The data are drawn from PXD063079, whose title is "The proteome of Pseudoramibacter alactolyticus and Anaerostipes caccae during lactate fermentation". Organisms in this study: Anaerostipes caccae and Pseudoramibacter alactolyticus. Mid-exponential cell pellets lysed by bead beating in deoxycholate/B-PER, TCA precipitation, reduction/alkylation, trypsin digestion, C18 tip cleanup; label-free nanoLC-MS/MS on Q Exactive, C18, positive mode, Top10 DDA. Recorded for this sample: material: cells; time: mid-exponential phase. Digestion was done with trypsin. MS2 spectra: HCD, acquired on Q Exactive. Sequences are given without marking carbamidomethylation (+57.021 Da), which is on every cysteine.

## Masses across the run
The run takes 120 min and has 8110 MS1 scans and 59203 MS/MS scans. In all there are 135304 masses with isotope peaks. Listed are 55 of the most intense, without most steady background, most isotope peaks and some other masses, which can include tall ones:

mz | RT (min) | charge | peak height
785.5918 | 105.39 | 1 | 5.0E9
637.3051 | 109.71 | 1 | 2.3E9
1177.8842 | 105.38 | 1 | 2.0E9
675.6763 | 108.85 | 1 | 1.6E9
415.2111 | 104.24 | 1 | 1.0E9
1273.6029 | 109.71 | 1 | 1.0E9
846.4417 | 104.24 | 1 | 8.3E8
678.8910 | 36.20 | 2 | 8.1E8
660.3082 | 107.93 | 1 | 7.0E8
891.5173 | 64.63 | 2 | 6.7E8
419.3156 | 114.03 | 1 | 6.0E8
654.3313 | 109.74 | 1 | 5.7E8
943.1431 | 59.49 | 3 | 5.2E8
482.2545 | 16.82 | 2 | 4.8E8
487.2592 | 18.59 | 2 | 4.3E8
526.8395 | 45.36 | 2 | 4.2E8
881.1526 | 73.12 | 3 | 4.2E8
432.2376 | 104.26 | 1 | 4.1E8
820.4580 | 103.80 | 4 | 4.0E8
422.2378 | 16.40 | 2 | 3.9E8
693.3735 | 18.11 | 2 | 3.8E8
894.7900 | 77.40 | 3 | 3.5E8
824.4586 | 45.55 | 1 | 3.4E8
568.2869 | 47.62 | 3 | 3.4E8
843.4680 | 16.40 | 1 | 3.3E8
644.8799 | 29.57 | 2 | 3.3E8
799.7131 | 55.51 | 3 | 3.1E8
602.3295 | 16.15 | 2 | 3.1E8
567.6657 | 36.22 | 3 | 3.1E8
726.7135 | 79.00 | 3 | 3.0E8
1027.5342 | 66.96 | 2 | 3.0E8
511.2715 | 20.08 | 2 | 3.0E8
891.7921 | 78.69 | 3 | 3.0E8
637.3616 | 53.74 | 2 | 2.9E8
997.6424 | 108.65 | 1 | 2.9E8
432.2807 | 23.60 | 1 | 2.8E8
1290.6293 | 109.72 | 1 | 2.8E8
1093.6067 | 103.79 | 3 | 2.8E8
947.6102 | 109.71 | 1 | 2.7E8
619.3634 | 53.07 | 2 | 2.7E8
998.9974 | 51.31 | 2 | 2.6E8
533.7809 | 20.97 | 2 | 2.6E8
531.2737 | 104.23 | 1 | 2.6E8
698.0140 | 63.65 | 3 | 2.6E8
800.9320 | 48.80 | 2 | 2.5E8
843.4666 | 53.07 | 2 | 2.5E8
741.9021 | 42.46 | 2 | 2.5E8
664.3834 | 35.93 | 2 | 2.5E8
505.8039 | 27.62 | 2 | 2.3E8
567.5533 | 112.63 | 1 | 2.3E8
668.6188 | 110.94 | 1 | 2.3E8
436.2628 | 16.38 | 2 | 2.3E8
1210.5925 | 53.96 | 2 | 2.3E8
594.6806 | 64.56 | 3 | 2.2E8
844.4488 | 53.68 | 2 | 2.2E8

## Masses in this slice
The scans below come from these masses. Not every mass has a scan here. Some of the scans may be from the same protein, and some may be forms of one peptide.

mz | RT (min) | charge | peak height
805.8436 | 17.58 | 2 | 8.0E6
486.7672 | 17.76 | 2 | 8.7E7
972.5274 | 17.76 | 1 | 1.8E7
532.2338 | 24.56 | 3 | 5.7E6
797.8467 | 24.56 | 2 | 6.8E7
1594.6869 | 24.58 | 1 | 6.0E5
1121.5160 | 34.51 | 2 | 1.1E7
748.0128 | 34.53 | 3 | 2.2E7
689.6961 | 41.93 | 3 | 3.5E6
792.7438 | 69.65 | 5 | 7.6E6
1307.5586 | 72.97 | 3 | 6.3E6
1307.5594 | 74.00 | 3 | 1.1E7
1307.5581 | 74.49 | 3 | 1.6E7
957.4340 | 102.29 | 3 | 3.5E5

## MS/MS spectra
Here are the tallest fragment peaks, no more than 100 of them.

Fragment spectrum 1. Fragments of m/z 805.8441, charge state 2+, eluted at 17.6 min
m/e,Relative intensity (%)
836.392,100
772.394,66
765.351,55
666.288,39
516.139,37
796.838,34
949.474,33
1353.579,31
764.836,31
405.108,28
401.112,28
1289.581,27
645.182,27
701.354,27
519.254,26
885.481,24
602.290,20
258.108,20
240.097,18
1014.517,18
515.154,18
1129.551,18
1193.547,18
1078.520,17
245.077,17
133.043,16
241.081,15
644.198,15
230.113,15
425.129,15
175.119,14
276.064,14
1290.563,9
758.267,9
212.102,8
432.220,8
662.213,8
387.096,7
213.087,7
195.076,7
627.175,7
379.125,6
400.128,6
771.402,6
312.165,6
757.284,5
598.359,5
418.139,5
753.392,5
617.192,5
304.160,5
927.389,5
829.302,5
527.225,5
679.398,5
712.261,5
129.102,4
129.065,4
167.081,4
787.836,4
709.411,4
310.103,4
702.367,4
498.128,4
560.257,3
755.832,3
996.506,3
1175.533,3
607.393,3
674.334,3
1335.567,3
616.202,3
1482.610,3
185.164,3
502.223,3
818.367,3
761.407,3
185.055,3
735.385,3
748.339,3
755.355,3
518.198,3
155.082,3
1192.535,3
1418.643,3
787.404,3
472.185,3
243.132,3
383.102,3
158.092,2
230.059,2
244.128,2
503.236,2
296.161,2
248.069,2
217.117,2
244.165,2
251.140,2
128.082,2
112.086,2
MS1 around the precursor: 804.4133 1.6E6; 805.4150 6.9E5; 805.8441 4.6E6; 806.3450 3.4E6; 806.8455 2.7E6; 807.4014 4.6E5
Top candidate: QECDEIAVM[+15.9949]SQER (secure, 99%)
Protein: Acetyl-CoA acetyltransferase (HMP0721_1667, E6MHW2)
Fragment ions: 175.119 is y1, 304.160 is y2, 432.220 is y3, 519.254 is y4, 666.288 is y5, 765.351 is y6, 836.392 is y7, 949.474 is y8, 1078.520 is y9, 1193.547 is y10, 1353.579 is y11, 1482.610 is y12, 258.108 is b2, 418.139 is b3, 662.213 is b5, 158.092 is y1-NH3, 502.223 is y4-NH3, 602.290 is y5-CH4SO, 701.354 is y6-CH4SO, 772.394 is y7-CH4SO, 885.481 is y8-CH4SO, 1014.517 is y9-CH4SO, 1129.551 is y10-CH4SO, 1175.533 is y10-H2O, 1289.581 is y11-CH4SO, 1335.567 is y11-H2O, 240.097 is b2-H2O, 241.081 is b2-NH3, 400.128 is b3-H2O, 401.112 is b3-NH3, 515.154 is b4-H2O, 516.139 is b4-NH3, 644.198 is b5-H2O, 645.182 is b5-NH3, 757.284 is b6-H2O, 758.267 is b6-NH3, 829.302 is b7-NH3, 927.389 is b8-H2O, 230.113 is a2, 796.838 is precursor-H2O^2, 243.132 is internal EI, 245.077 is internal DE, 248.069 is internal CD-CO, 276.064 is internal CD, 387.096 is internal ECD-H2O, 405.108 is internal ECD, 112.086 is imm(R-NH3), 133.043 is imm(C(cam))

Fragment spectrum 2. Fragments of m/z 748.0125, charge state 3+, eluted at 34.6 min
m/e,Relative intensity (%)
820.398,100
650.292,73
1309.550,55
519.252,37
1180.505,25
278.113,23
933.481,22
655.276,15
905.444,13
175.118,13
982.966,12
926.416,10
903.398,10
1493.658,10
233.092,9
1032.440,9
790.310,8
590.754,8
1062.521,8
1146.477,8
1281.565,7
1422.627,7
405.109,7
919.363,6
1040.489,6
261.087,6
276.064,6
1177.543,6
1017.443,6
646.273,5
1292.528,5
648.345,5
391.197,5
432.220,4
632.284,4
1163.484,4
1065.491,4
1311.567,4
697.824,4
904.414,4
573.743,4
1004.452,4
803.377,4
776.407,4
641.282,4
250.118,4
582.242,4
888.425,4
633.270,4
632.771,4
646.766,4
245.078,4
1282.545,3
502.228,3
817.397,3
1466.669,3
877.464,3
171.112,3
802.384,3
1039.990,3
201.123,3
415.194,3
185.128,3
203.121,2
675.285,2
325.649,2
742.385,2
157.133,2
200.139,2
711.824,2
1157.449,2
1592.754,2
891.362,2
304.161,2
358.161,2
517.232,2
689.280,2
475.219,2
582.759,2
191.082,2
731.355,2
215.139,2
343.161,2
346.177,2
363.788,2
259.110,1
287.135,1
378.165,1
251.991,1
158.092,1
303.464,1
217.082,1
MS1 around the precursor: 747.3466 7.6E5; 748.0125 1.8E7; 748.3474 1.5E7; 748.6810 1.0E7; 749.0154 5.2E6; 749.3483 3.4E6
Against scan 1, this peptide measures about 631.34 Da heavier. Recurring here: scan 1's y1, y2, y3 and y4.
Top candidate: YNLTRQECDEIAVMSQER (secure, 99%)
Protein: Acetyl-CoA acetyltransferase (HMP0721_1667, E6MHW2)
Fragment ions: 175.118 is y1, 304.161 is y2, 432.220 is y3, 519.252 is y4, 650.292 is y5, 325.649 is y5^2, 820.398 is y7, 933.481 is y8, 1062.521 is y9, 1177.543 is y10, 926.416 is y15^2, 982.966 is y16^2, 1039.990 is y17^2, 278.113 is b2, 391.197 is b3, 648.345 is b5, 776.407 is b6, 905.444 is b7, 1065.491 is b8, 1180.505 is b9, 590.754 is b9^2, 1309.550 is b10, 655.276 is b10^2, 1422.627 is b11, 711.824 is b11^2, 1493.658 is b12, 1592.754 is b13, 158.092 is y1-NH3, 287.135 is y2-NH3, 415.194 is y3-NH3, 502.228 is y4-NH3, 632.284 is y5-H2O, 633.270 is y5-NH3, 731.355 is y6-H2O, 802.384 is y7-H2O, 803.377 is y7-NH3, 261.087 is b2-NH3, 475.219 is b4-NH3, 888.425 is b7-NH3, 1163.484 is b9-NH3, 582.242 is b9-NH3^2, 1292.528 is b10-NH3, 646.273 is b10-H2O^2, 646.766 is b10-NH3^2, 250.118 is a2, 157.133 is internal IA-CO, 171.112 is internal AV, 185.128 is internal IA, 215.139 is internal LT, 217.082 is internal DE-CO, 245.078 is internal DE, 276.064 is internal CD, 358.161 is internal DEI, 405.109 is internal ECD, 1040.489 is y17^2+i

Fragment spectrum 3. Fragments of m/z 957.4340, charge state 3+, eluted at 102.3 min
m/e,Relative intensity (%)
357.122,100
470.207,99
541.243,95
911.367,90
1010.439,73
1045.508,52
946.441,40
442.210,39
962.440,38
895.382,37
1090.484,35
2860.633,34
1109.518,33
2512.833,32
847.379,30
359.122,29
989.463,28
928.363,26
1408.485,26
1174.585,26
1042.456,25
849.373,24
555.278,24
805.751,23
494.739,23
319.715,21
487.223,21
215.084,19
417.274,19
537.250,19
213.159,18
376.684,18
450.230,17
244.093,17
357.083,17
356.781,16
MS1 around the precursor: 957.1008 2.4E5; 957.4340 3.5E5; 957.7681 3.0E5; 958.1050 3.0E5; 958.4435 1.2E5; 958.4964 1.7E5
Top candidate: CVN[+0.9840]LAADMIMAGDADVLVVGGMENM[+15.9949]TR (uncertain, 40%) / CVNLAADMIMAGDADVLVVGGMENM[+15.9949]TR with an M+1 precursor (outside chance, 20%)
The extra dalton could be deamidation or an isotope peak.
Protein: Acetyl-CoA acetyltransferase (HMP0721_1667, E6MHW2), if the peptide is right
Fragment ions for the leading candidate: 537.250 is y4, 911.367 is y8, 1010.439 is y9, 1109.518 is y10, 946.441 is y9-CH4SO, 1045.508 is y10-CH4SO, 989.463 is y19-NH3^2, 357.122 is b3-H2O, 470.207 is b4-H2O, 541.243 is b5-H2O, 213.159 is internal VL, 244.093 is internal EN, 359.122 is internal GDAD

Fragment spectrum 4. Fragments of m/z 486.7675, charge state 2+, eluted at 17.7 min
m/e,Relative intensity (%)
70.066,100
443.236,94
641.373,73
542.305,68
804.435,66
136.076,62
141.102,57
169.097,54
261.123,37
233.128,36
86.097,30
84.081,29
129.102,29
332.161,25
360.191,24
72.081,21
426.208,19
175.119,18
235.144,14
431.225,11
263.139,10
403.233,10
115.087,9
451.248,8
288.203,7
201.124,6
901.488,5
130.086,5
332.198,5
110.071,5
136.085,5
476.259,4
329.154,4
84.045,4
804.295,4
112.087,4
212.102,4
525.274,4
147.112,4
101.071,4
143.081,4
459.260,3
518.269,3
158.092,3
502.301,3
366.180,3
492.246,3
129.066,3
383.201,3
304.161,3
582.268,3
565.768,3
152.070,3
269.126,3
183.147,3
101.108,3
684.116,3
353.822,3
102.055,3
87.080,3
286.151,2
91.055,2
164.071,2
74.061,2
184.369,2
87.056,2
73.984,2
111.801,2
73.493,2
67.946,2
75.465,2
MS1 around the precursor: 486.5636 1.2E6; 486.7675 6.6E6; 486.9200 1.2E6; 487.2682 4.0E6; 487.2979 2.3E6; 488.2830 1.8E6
Top candidate: APYVVPNGR (secure, 99%)
Protein: Acetyl-CoA acetyltransferase (HMP0721_1667, E6MHW2)
Fragment ions: 175.119 is y1, 443.236 is y4, 542.305 is y5, 641.373 is y6, 804.435 is y7, 901.488 is y8, 451.248 is y8^2, 169.097 is b2, 332.161 is b3, 431.225 is b4, 158.092 is y1-NH3, 329.154 is y3-NH3, 426.208 is y4-NH3, 525.274 is y5-NH3, 263.139 is y5-NH3^2, 141.102 is a2, 403.233 is a4, 212.102 is internal PN, 233.128 is internal PY-CO, 261.123 is internal PY, 269.126 is internal PNG, 360.191 is internal PYV, 459.260 is internal PYVV, 70.066 is imm(P), 72.081 is imm(V), 87.056 is imm(N), 112.087 is imm(R-NH3), 136.076 is imm(Y)

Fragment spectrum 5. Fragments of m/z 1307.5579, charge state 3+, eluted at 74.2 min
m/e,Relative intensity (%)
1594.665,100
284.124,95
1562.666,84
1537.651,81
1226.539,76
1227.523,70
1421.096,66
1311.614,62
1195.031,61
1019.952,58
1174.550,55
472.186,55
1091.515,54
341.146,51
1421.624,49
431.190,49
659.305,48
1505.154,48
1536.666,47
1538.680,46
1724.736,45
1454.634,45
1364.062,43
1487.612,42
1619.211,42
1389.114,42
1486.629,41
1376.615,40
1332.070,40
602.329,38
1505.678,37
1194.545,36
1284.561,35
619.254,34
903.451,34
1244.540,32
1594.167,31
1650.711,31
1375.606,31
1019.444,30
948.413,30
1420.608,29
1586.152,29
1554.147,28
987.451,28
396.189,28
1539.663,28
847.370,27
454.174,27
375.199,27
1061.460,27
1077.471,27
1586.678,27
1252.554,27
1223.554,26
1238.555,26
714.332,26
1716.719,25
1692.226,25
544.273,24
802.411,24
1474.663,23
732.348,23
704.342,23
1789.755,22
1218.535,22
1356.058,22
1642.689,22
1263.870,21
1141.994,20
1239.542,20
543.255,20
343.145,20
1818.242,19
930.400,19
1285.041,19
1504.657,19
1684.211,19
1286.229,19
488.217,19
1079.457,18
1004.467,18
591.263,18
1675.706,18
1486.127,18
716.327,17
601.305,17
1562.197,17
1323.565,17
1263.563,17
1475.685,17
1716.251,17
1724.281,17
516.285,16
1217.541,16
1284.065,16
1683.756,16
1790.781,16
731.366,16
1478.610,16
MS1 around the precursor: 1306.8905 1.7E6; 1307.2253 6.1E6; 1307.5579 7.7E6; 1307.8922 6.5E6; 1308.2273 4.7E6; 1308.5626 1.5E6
Top candidate: MGPGEFLDTMICDGLEDTFNHYHM[+15.9949]GMTAENIAER with an M+2 precursor (secure, 98%)
Protein: Acetyl-CoA acetyltransferase (HMP0721_1667, E6MHW2)
Fragment ions: 375.199 is y3, 602.329 is y5, 731.366 is y6, 802.411 is y7, 903.451 is y8, 1091.515 is y10, 1238.555 is y11, 1375.606 is y12, 1538.680 is y13, 1675.706 is y14, 1789.755 is y15, 1019.444 is y17^2, 1226.539 is y21^2, 1284.065 is y22^2, 1364.062 is y23^2, 1420.608 is y24^2, 1486.127 is y25^2, 1536.666 is y26^2, 1594.167 is y27^2, 1650.711 is y28^2, 343.145 is b4, 472.186 is b5, 619.254 is b6, 732.348 is b7, 847.370 is b8, 948.413 is b9, 1079.457 is b10, 1594.665 is b28^2, 1311.614 is y12-CH4SO, 987.451 is y17-CH4SO^2, 1194.545 is y21-CH4SO^2, 1217.541 is y21-H2O^2, 1504.657 is y26-CH4SO^2, 454.174 is b5-H2O, 714.332 is b7-H2O, 930.400 is b9-H2O, 1061.460 is b10-H2O, 1174.550 is b11-H2O, 1332.070 is b23-H2O^2, 1586.152 is b28-NH3^2, 591.263 is a6, 704.342 is a7, 284.124 is internal PGE, 341.146 is internal GPGE, 431.190 is internal PGEF, 659.305 is internal PGEFLD, 1019.952 is y17^2+i, 1284.561 is y22^2+i, 1376.615 is y12+i, 1486.629 is y25^2+i, 1505.154 is y26-CH4SO^2+i

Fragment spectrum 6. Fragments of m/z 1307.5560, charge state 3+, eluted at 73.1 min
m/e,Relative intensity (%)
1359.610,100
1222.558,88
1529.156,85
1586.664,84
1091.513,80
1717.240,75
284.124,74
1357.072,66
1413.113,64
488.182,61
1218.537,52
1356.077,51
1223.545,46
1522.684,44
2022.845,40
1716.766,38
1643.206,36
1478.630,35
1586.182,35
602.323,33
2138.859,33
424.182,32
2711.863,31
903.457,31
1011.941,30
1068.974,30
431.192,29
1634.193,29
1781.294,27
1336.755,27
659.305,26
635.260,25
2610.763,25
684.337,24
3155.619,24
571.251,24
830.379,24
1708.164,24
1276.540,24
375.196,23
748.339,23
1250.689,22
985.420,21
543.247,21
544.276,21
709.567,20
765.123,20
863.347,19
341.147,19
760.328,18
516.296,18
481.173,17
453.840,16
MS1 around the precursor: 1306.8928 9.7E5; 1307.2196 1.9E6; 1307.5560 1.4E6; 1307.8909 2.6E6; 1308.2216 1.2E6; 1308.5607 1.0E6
Top candidate: M[+15.9949]GPGEFLDTMICDGLEDTFN[+0.9840]HYHMGMTAENIAER with an M+1 precursor (probable, 90%)
Protein: Acetyl-CoA acetyltransferase (HMP0721_1667, E6MHW2)
Fragment ions: 375.196 is y3, 602.323 is y5, 903.457 is y8, 1091.513 is y10, 1222.558 is y11, 1359.610 is y12, 1522.684 is y13, 830.379 is y14^2, 2022.845 is y17, 1011.941 is y17^2, 1276.540 is y22^2, 1413.113 is y24^2, 1478.630 is y25^2, 1529.156 is y26^2, 1586.664 is y27^2, 1643.206 is y28^2, 1716.766 is y29^2, 488.182 is b5, 635.260 is b6, 748.339 is b7, 863.347 is b8, 1634.193 is y28-H2O^2, 424.182 is b5-CH4SO, 571.251 is b6-CH4SO, 684.337 is b7-CH4SO, 1708.164 is b30-NH3^2, 284.124 is internal PGE, 341.147 is internal GPGE, 431.192 is internal PGEF, 544.276 is internal PGEFL, 659.305 is internal PGEFLD

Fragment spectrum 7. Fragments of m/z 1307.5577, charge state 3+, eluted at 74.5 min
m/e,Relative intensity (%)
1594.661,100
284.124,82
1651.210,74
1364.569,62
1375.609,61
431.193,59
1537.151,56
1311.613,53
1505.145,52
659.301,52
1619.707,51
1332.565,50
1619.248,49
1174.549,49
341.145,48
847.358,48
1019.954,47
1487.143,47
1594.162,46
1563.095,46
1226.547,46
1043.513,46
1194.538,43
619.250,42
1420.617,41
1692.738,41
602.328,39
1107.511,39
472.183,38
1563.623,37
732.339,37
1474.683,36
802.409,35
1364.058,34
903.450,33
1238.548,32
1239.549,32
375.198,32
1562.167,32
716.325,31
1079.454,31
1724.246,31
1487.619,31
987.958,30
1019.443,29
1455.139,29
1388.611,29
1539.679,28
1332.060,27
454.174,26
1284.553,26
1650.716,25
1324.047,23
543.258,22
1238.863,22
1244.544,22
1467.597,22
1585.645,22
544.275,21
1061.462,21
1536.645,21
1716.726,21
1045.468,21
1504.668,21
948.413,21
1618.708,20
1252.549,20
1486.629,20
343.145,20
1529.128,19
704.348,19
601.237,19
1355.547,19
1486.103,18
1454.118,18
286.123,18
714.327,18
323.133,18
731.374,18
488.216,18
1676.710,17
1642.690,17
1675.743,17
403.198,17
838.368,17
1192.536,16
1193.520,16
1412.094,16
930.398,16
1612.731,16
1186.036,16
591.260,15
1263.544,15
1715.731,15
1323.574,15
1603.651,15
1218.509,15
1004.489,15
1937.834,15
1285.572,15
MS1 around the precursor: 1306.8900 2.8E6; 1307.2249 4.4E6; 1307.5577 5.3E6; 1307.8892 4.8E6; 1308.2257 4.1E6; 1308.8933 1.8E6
Top candidate: MGPGEFLDTMICDGLEDTFNHYHMGM[+15.9949]TAENIAER with an M+2 precursor (secure, 98%)
Protein: Acetyl-CoA acetyltransferase (HMP0721_1667, E6MHW2)
Fragment ions: 375.198 is y3, 602.328 is y5, 731.374 is y6, 802.409 is y7, 903.450 is y8, 1107.511 is y10, 1238.548 is y11, 1375.609 is y12, 1675.743 is y14, 838.368 is y14^2, 1019.443 is y17^2, 1226.547 is y21^2, 1364.058 is y23^2, 1420.617 is y24^2, 1486.103 is y25^2, 1536.645 is y26^2, 1594.162 is y27^2, 1650.716 is y28^2, 1724.246 is y29^2, 286.123 is b3, 343.145 is b4, 472.183 is b5, 619.250 is b6, 732.339 is b7, 847.358 is b8, 948.413 is b9, 1079.454 is b10, 1192.536 is b11, 1467.597 is b13, 1594.661 is b28^2, 1043.513 is y10-CH4SO, 1311.613 is y12-CH4SO, 1474.683 is y13-CH4SO, 1194.538 is y21-CH4SO^2, 1355.547 is y23-NH3^2, 1388.611 is y24-CH4SO^2, 1412.094 is y24-NH3^2, 1562.167 is y27-CH4SO^2, 1618.708 is y28-CH4SO^2, 1715.731 is y29-NH3^2, 454.174 is b5-H2O, 601.237 is b6-H2O, 714.327 is b7-H2O, 930.398 is b9-H2O, 1061.462 is b10-H2O, 1174.549 is b11-H2O, 1619.707 is b15-H2O, 1263.544 is b22-H2O^2, 1332.060 is b23-H2O^2, 1332.565 is b23-NH3^2, 1585.645 is b28-H2O^2, 591.260 is a6, 704.348 is a7, 284.124 is internal PGE, 341.145 is internal GPGE, 431.193 is internal PGEF, 544.275 is internal PGEFL, 659.301 is internal PGEFLD, 1239.549 is y11+i, 1364.569 is y23^2+i, 1537.151 is y26^2+i, 1651.210 is y28^2+i

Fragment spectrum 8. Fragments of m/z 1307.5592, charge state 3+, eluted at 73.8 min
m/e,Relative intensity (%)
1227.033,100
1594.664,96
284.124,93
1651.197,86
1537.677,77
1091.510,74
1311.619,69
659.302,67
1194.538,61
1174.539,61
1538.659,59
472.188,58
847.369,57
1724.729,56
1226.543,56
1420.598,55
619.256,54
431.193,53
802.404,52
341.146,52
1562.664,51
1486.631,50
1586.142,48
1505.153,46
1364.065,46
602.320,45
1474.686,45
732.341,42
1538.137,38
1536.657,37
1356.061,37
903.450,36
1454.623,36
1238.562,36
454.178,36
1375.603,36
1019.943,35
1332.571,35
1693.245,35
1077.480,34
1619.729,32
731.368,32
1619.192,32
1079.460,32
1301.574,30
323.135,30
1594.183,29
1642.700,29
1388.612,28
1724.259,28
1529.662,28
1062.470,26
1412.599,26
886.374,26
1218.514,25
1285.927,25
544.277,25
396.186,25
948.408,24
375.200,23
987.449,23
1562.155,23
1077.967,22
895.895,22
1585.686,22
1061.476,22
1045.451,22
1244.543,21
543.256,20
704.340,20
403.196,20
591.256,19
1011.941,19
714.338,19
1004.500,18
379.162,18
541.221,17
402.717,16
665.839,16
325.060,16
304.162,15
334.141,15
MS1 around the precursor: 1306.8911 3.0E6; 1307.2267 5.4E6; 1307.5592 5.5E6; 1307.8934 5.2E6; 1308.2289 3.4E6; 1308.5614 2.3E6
Top candidate: MGPGEFLDTMICDGLEDTFNHYHM[+15.9949]GMTAENIAER with an M+2 precursor (favoured, 75%) / MGPGEFLDTMICDGLEDTFN[+0.9840]HYHM[+15.9949]GMTAENIAER with an M+1 precursor (outside chance, 20%)
The extra dalton could be deamidation or an isotope peak.
Protein: Acetyl-CoA acetyltransferase (HMP0721_1667, E6MHW2)
Fragment ions for the leading candidate: 304.162 is y2, 375.200 is y3, 602.320 is y5, 731.368 is y6, 802.404 is y7, 903.450 is y8, 1091.510 is y10, 1238.562 is y11, 1375.603 is y12, 1538.659 is y13, 1226.543 is y21^2, 1364.065 is y23^2, 1420.598 is y24^2, 1536.657 is y26^2, 1594.183 is y27^2, 1724.259 is y29^2, 472.188 is b5, 619.256 is b6, 732.341 is b7, 847.369 is b8, 948.408 is b9, 1079.460 is b10, 1594.664 is b28^2, 1311.619 is y12-CH4SO, 1474.686 is y13-CH4SO, 886.374 is y15-H2O^2, 1194.538 is y21-CH4SO^2, 1388.612 is y24-CH4SO^2, 454.178 is b5-H2O, 714.338 is b7-H2O, 1174.539 is b11-H2O, 1332.571 is b23-NH3^2, 1586.142 is b28-NH3^2, 704.340 is a7, 284.124 is internal PGE, 334.141 is internal GEF, 341.146 is internal GPGE, 431.193 is internal PGEF, 544.277 is internal PGEFL, 659.302 is internal PGEFLD

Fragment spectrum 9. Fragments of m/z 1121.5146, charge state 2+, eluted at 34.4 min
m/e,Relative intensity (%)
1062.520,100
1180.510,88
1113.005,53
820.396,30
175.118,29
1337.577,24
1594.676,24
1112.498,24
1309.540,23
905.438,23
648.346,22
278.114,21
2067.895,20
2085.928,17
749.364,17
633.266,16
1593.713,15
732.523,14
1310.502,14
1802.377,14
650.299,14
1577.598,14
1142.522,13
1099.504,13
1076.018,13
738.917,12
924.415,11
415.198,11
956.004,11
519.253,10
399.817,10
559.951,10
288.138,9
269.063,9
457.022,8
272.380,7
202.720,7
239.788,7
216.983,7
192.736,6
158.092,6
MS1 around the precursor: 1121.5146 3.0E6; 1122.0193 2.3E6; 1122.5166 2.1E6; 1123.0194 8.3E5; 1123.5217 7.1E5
Same neutral mass as scan 2, at another charge and at about the same time. Recurring here: that scan's b7, b9, b10, y1, y4, y5, y7 and y9.
Top candidate: YNLTRQECDEIAVMSQER (secure, 99%)
Protein: Acetyl-CoA acetyltransferase (HMP0721_1667, E6MHW2)
Fragment ions: 175.118 is y1, 519.253 is y4, 650.299 is y5, 749.364 is y6, 820.396 is y7, 1062.520 is y9, 1337.577 is y11, 1594.676 is y13, 278.114 is b2, 648.346 is b5, 905.438 is b7, 1180.510 is b9, 1309.540 is b10, 2067.895 is b17, 158.092 is y1-NH3, 415.198 is y3-NH3, 633.266 is y5-NH3, 1112.498 is precursor-H2O^2, 1113.005 is precursor-NH3^2

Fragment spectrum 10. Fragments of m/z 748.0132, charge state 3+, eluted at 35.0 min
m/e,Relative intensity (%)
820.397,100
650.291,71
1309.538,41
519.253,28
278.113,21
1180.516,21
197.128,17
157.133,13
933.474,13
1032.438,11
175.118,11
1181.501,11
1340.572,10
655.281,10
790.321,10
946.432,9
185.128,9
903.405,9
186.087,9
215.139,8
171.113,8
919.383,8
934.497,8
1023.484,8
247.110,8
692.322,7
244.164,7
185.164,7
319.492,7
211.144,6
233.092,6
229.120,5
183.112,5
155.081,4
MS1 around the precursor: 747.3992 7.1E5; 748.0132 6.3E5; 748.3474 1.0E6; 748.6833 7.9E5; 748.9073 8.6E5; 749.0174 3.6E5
Same precursor as scan 2 and at about the same time. Recurring here: scan 2's b9, b10, b10^2, y1, y4, y5, y7 and y8.
Top candidate: YNLTRQECDEIAVMSQER (probable, 90%)
Protein: Acetyl-CoA acetyltransferase (HMP0721_1667, E6MHW2)
Fragment ions: 175.118 is y1, 519.253 is y4, 650.291 is y5, 820.397 is y7, 933.474 is y8, 278.113 is b2, 1180.516 is b9, 1309.538 is b10, 655.281 is b10^2, 157.133 is internal IA-CO, 171.113 is internal AV, 185.128 is internal IA, 197.128 is internal LT-H2O, 215.139 is internal LT

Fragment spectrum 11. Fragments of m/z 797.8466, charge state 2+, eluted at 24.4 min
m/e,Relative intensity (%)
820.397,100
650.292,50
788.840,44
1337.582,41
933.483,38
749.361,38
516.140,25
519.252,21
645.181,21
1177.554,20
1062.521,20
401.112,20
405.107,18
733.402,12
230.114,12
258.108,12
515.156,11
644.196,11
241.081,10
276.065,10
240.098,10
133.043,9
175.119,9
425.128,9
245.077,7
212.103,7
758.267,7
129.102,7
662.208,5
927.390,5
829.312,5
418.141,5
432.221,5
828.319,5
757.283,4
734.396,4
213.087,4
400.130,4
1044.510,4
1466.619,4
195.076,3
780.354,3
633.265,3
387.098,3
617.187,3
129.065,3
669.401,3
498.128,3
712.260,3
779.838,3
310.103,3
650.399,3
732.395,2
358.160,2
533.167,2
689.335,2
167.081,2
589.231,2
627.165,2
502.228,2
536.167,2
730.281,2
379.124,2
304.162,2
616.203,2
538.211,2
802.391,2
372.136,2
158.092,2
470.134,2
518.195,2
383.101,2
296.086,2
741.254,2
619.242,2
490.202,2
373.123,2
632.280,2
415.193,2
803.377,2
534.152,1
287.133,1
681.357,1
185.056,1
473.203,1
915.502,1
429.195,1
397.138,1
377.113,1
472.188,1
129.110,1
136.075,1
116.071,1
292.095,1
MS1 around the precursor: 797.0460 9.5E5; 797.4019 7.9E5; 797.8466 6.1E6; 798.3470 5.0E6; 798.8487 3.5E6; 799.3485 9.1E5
Compared with scan 1, this peptide measures about 16.00 Da lighter. Shared peaks include that scan's b2, b3, b5, y1, y2, y3 and y4. Moved by the same mass: that scan's y5 to 650.292, y6 to 749.361, y7 to 820.397, y8 to 933.483, y9 to 1062.521.
Top candidate: QECDEIAVMSQER (secure, 99%)
Protein: Acetyl-CoA acetyltransferase (HMP0721_1667, E6MHW2)
Fragment ions: 175.119 is y1, 304.162 is y2, 432.221 is y3, 519.252 is y4, 650.292 is y5, 749.361 is y6, 820.397 is y7, 933.483 is y8, 1062.521 is y9, 1177.554 is y10, 1337.582 is y11, 1466.619 is y12, 258.108 is b2, 418.141 is b3, 533.167 is b4, 662.208 is b5, 158.092 is y1-NH3, 287.133 is y2-NH3, 415.193 is y3-NH3, 502.228 is y4-NH3, 632.280 is y5-H2O, 633.265 is y5-NH3, 802.391 is y7-H2O, 803.377 is y7-NH3, 1044.510 is y9-H2O, 240.098 is b2-H2O, 241.081 is b2-NH3, 400.130 is b3-H2O, 401.112 is b3-NH3, 515.156 is b4-H2O, 516.140 is b4-NH3, 644.196 is b5-H2O, 645.181 is b5-NH3, 757.283 is b6-H2O, 758.267 is b6-NH3, 828.319 is b7-H2O, 927.390 is b8-H2O, 230.114 is a2, 788.840 is precursor-H2O^2, 245.077 is internal DE, 276.065 is internal CD, 358.160 is internal DEI, 387.098 is internal ECD-H2O, 405.107 is internal ECD, 429.195 is internal DEIA, 518.195 is internal CDEI, 534.152 is internal ECDE, 133.043 is imm(C(cam))

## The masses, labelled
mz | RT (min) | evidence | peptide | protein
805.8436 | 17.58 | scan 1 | QECDEIAVM[+15.9949]SQER | Acetyl-CoA acetyltransferase (E6MHW2)
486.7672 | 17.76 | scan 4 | APYVVPNGR | Acetyl-CoA acetyltransferase (E6MHW2)
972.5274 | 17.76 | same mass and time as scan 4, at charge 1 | APYVVPNGR | Acetyl-CoA acetyltransferase (E6MHW2)
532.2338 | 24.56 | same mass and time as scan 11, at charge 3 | QECDEIAVMSQER | Acetyl-CoA acetyltransferase (E6MHW2)
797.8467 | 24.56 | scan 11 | QECDEIAVMSQER | Acetyl-CoA acetyltransferase (E6MHW2)
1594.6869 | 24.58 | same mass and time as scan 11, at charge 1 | QECDEIAVMSQER | Acetyl-CoA acetyltransferase (E6MHW2)
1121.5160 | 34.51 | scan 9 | YNLTRQECDEIAVMSQER | Acetyl-CoA acetyltransferase (E6MHW2)
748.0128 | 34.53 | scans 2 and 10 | YNLTRQECDEIAVMSQER | Acetyl-CoA acetyltransferase (E6MHW2)
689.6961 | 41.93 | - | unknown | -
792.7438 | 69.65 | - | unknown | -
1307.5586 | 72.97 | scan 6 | M[+15.9949]GPGEFLDTMICDGLEDTFN[+0.9840]HYHMGMTAENIAER with an M+1 precursor | Acetyl-CoA acetyltransferase (E6MHW2)
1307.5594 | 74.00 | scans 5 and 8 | MGPGEFLDTMICDGLEDTFNHYHM[+15.9949]GMTAENIAER with an M+2 precursor | Acetyl-CoA acetyltransferase (E6MHW2)
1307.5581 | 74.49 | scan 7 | MGPGEFLDTMICDGLEDTFNHYHMGM[+15.9949]TAENIAER with an M+2 precursor | Acetyl-CoA acetyltransferase (E6MHW2)
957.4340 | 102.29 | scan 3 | CVN[+0.9840]LAADMIMAGDADVLVVGGMENM[+15.9949]TR (only a guess) | Acetyl-CoA acetyltransferase (E6MHW2), if the peptide is right

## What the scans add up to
- Scans 1, 2, 4, 5, 6, 7, 8, 9, 10 and 11: 4 peptides of Acetyl-CoA acetyltransferase (HMP0721_1667, E6MHW2). These scans cover residues 127-135 and 140-191 of its 399 residues. Scan 3 may belong here too.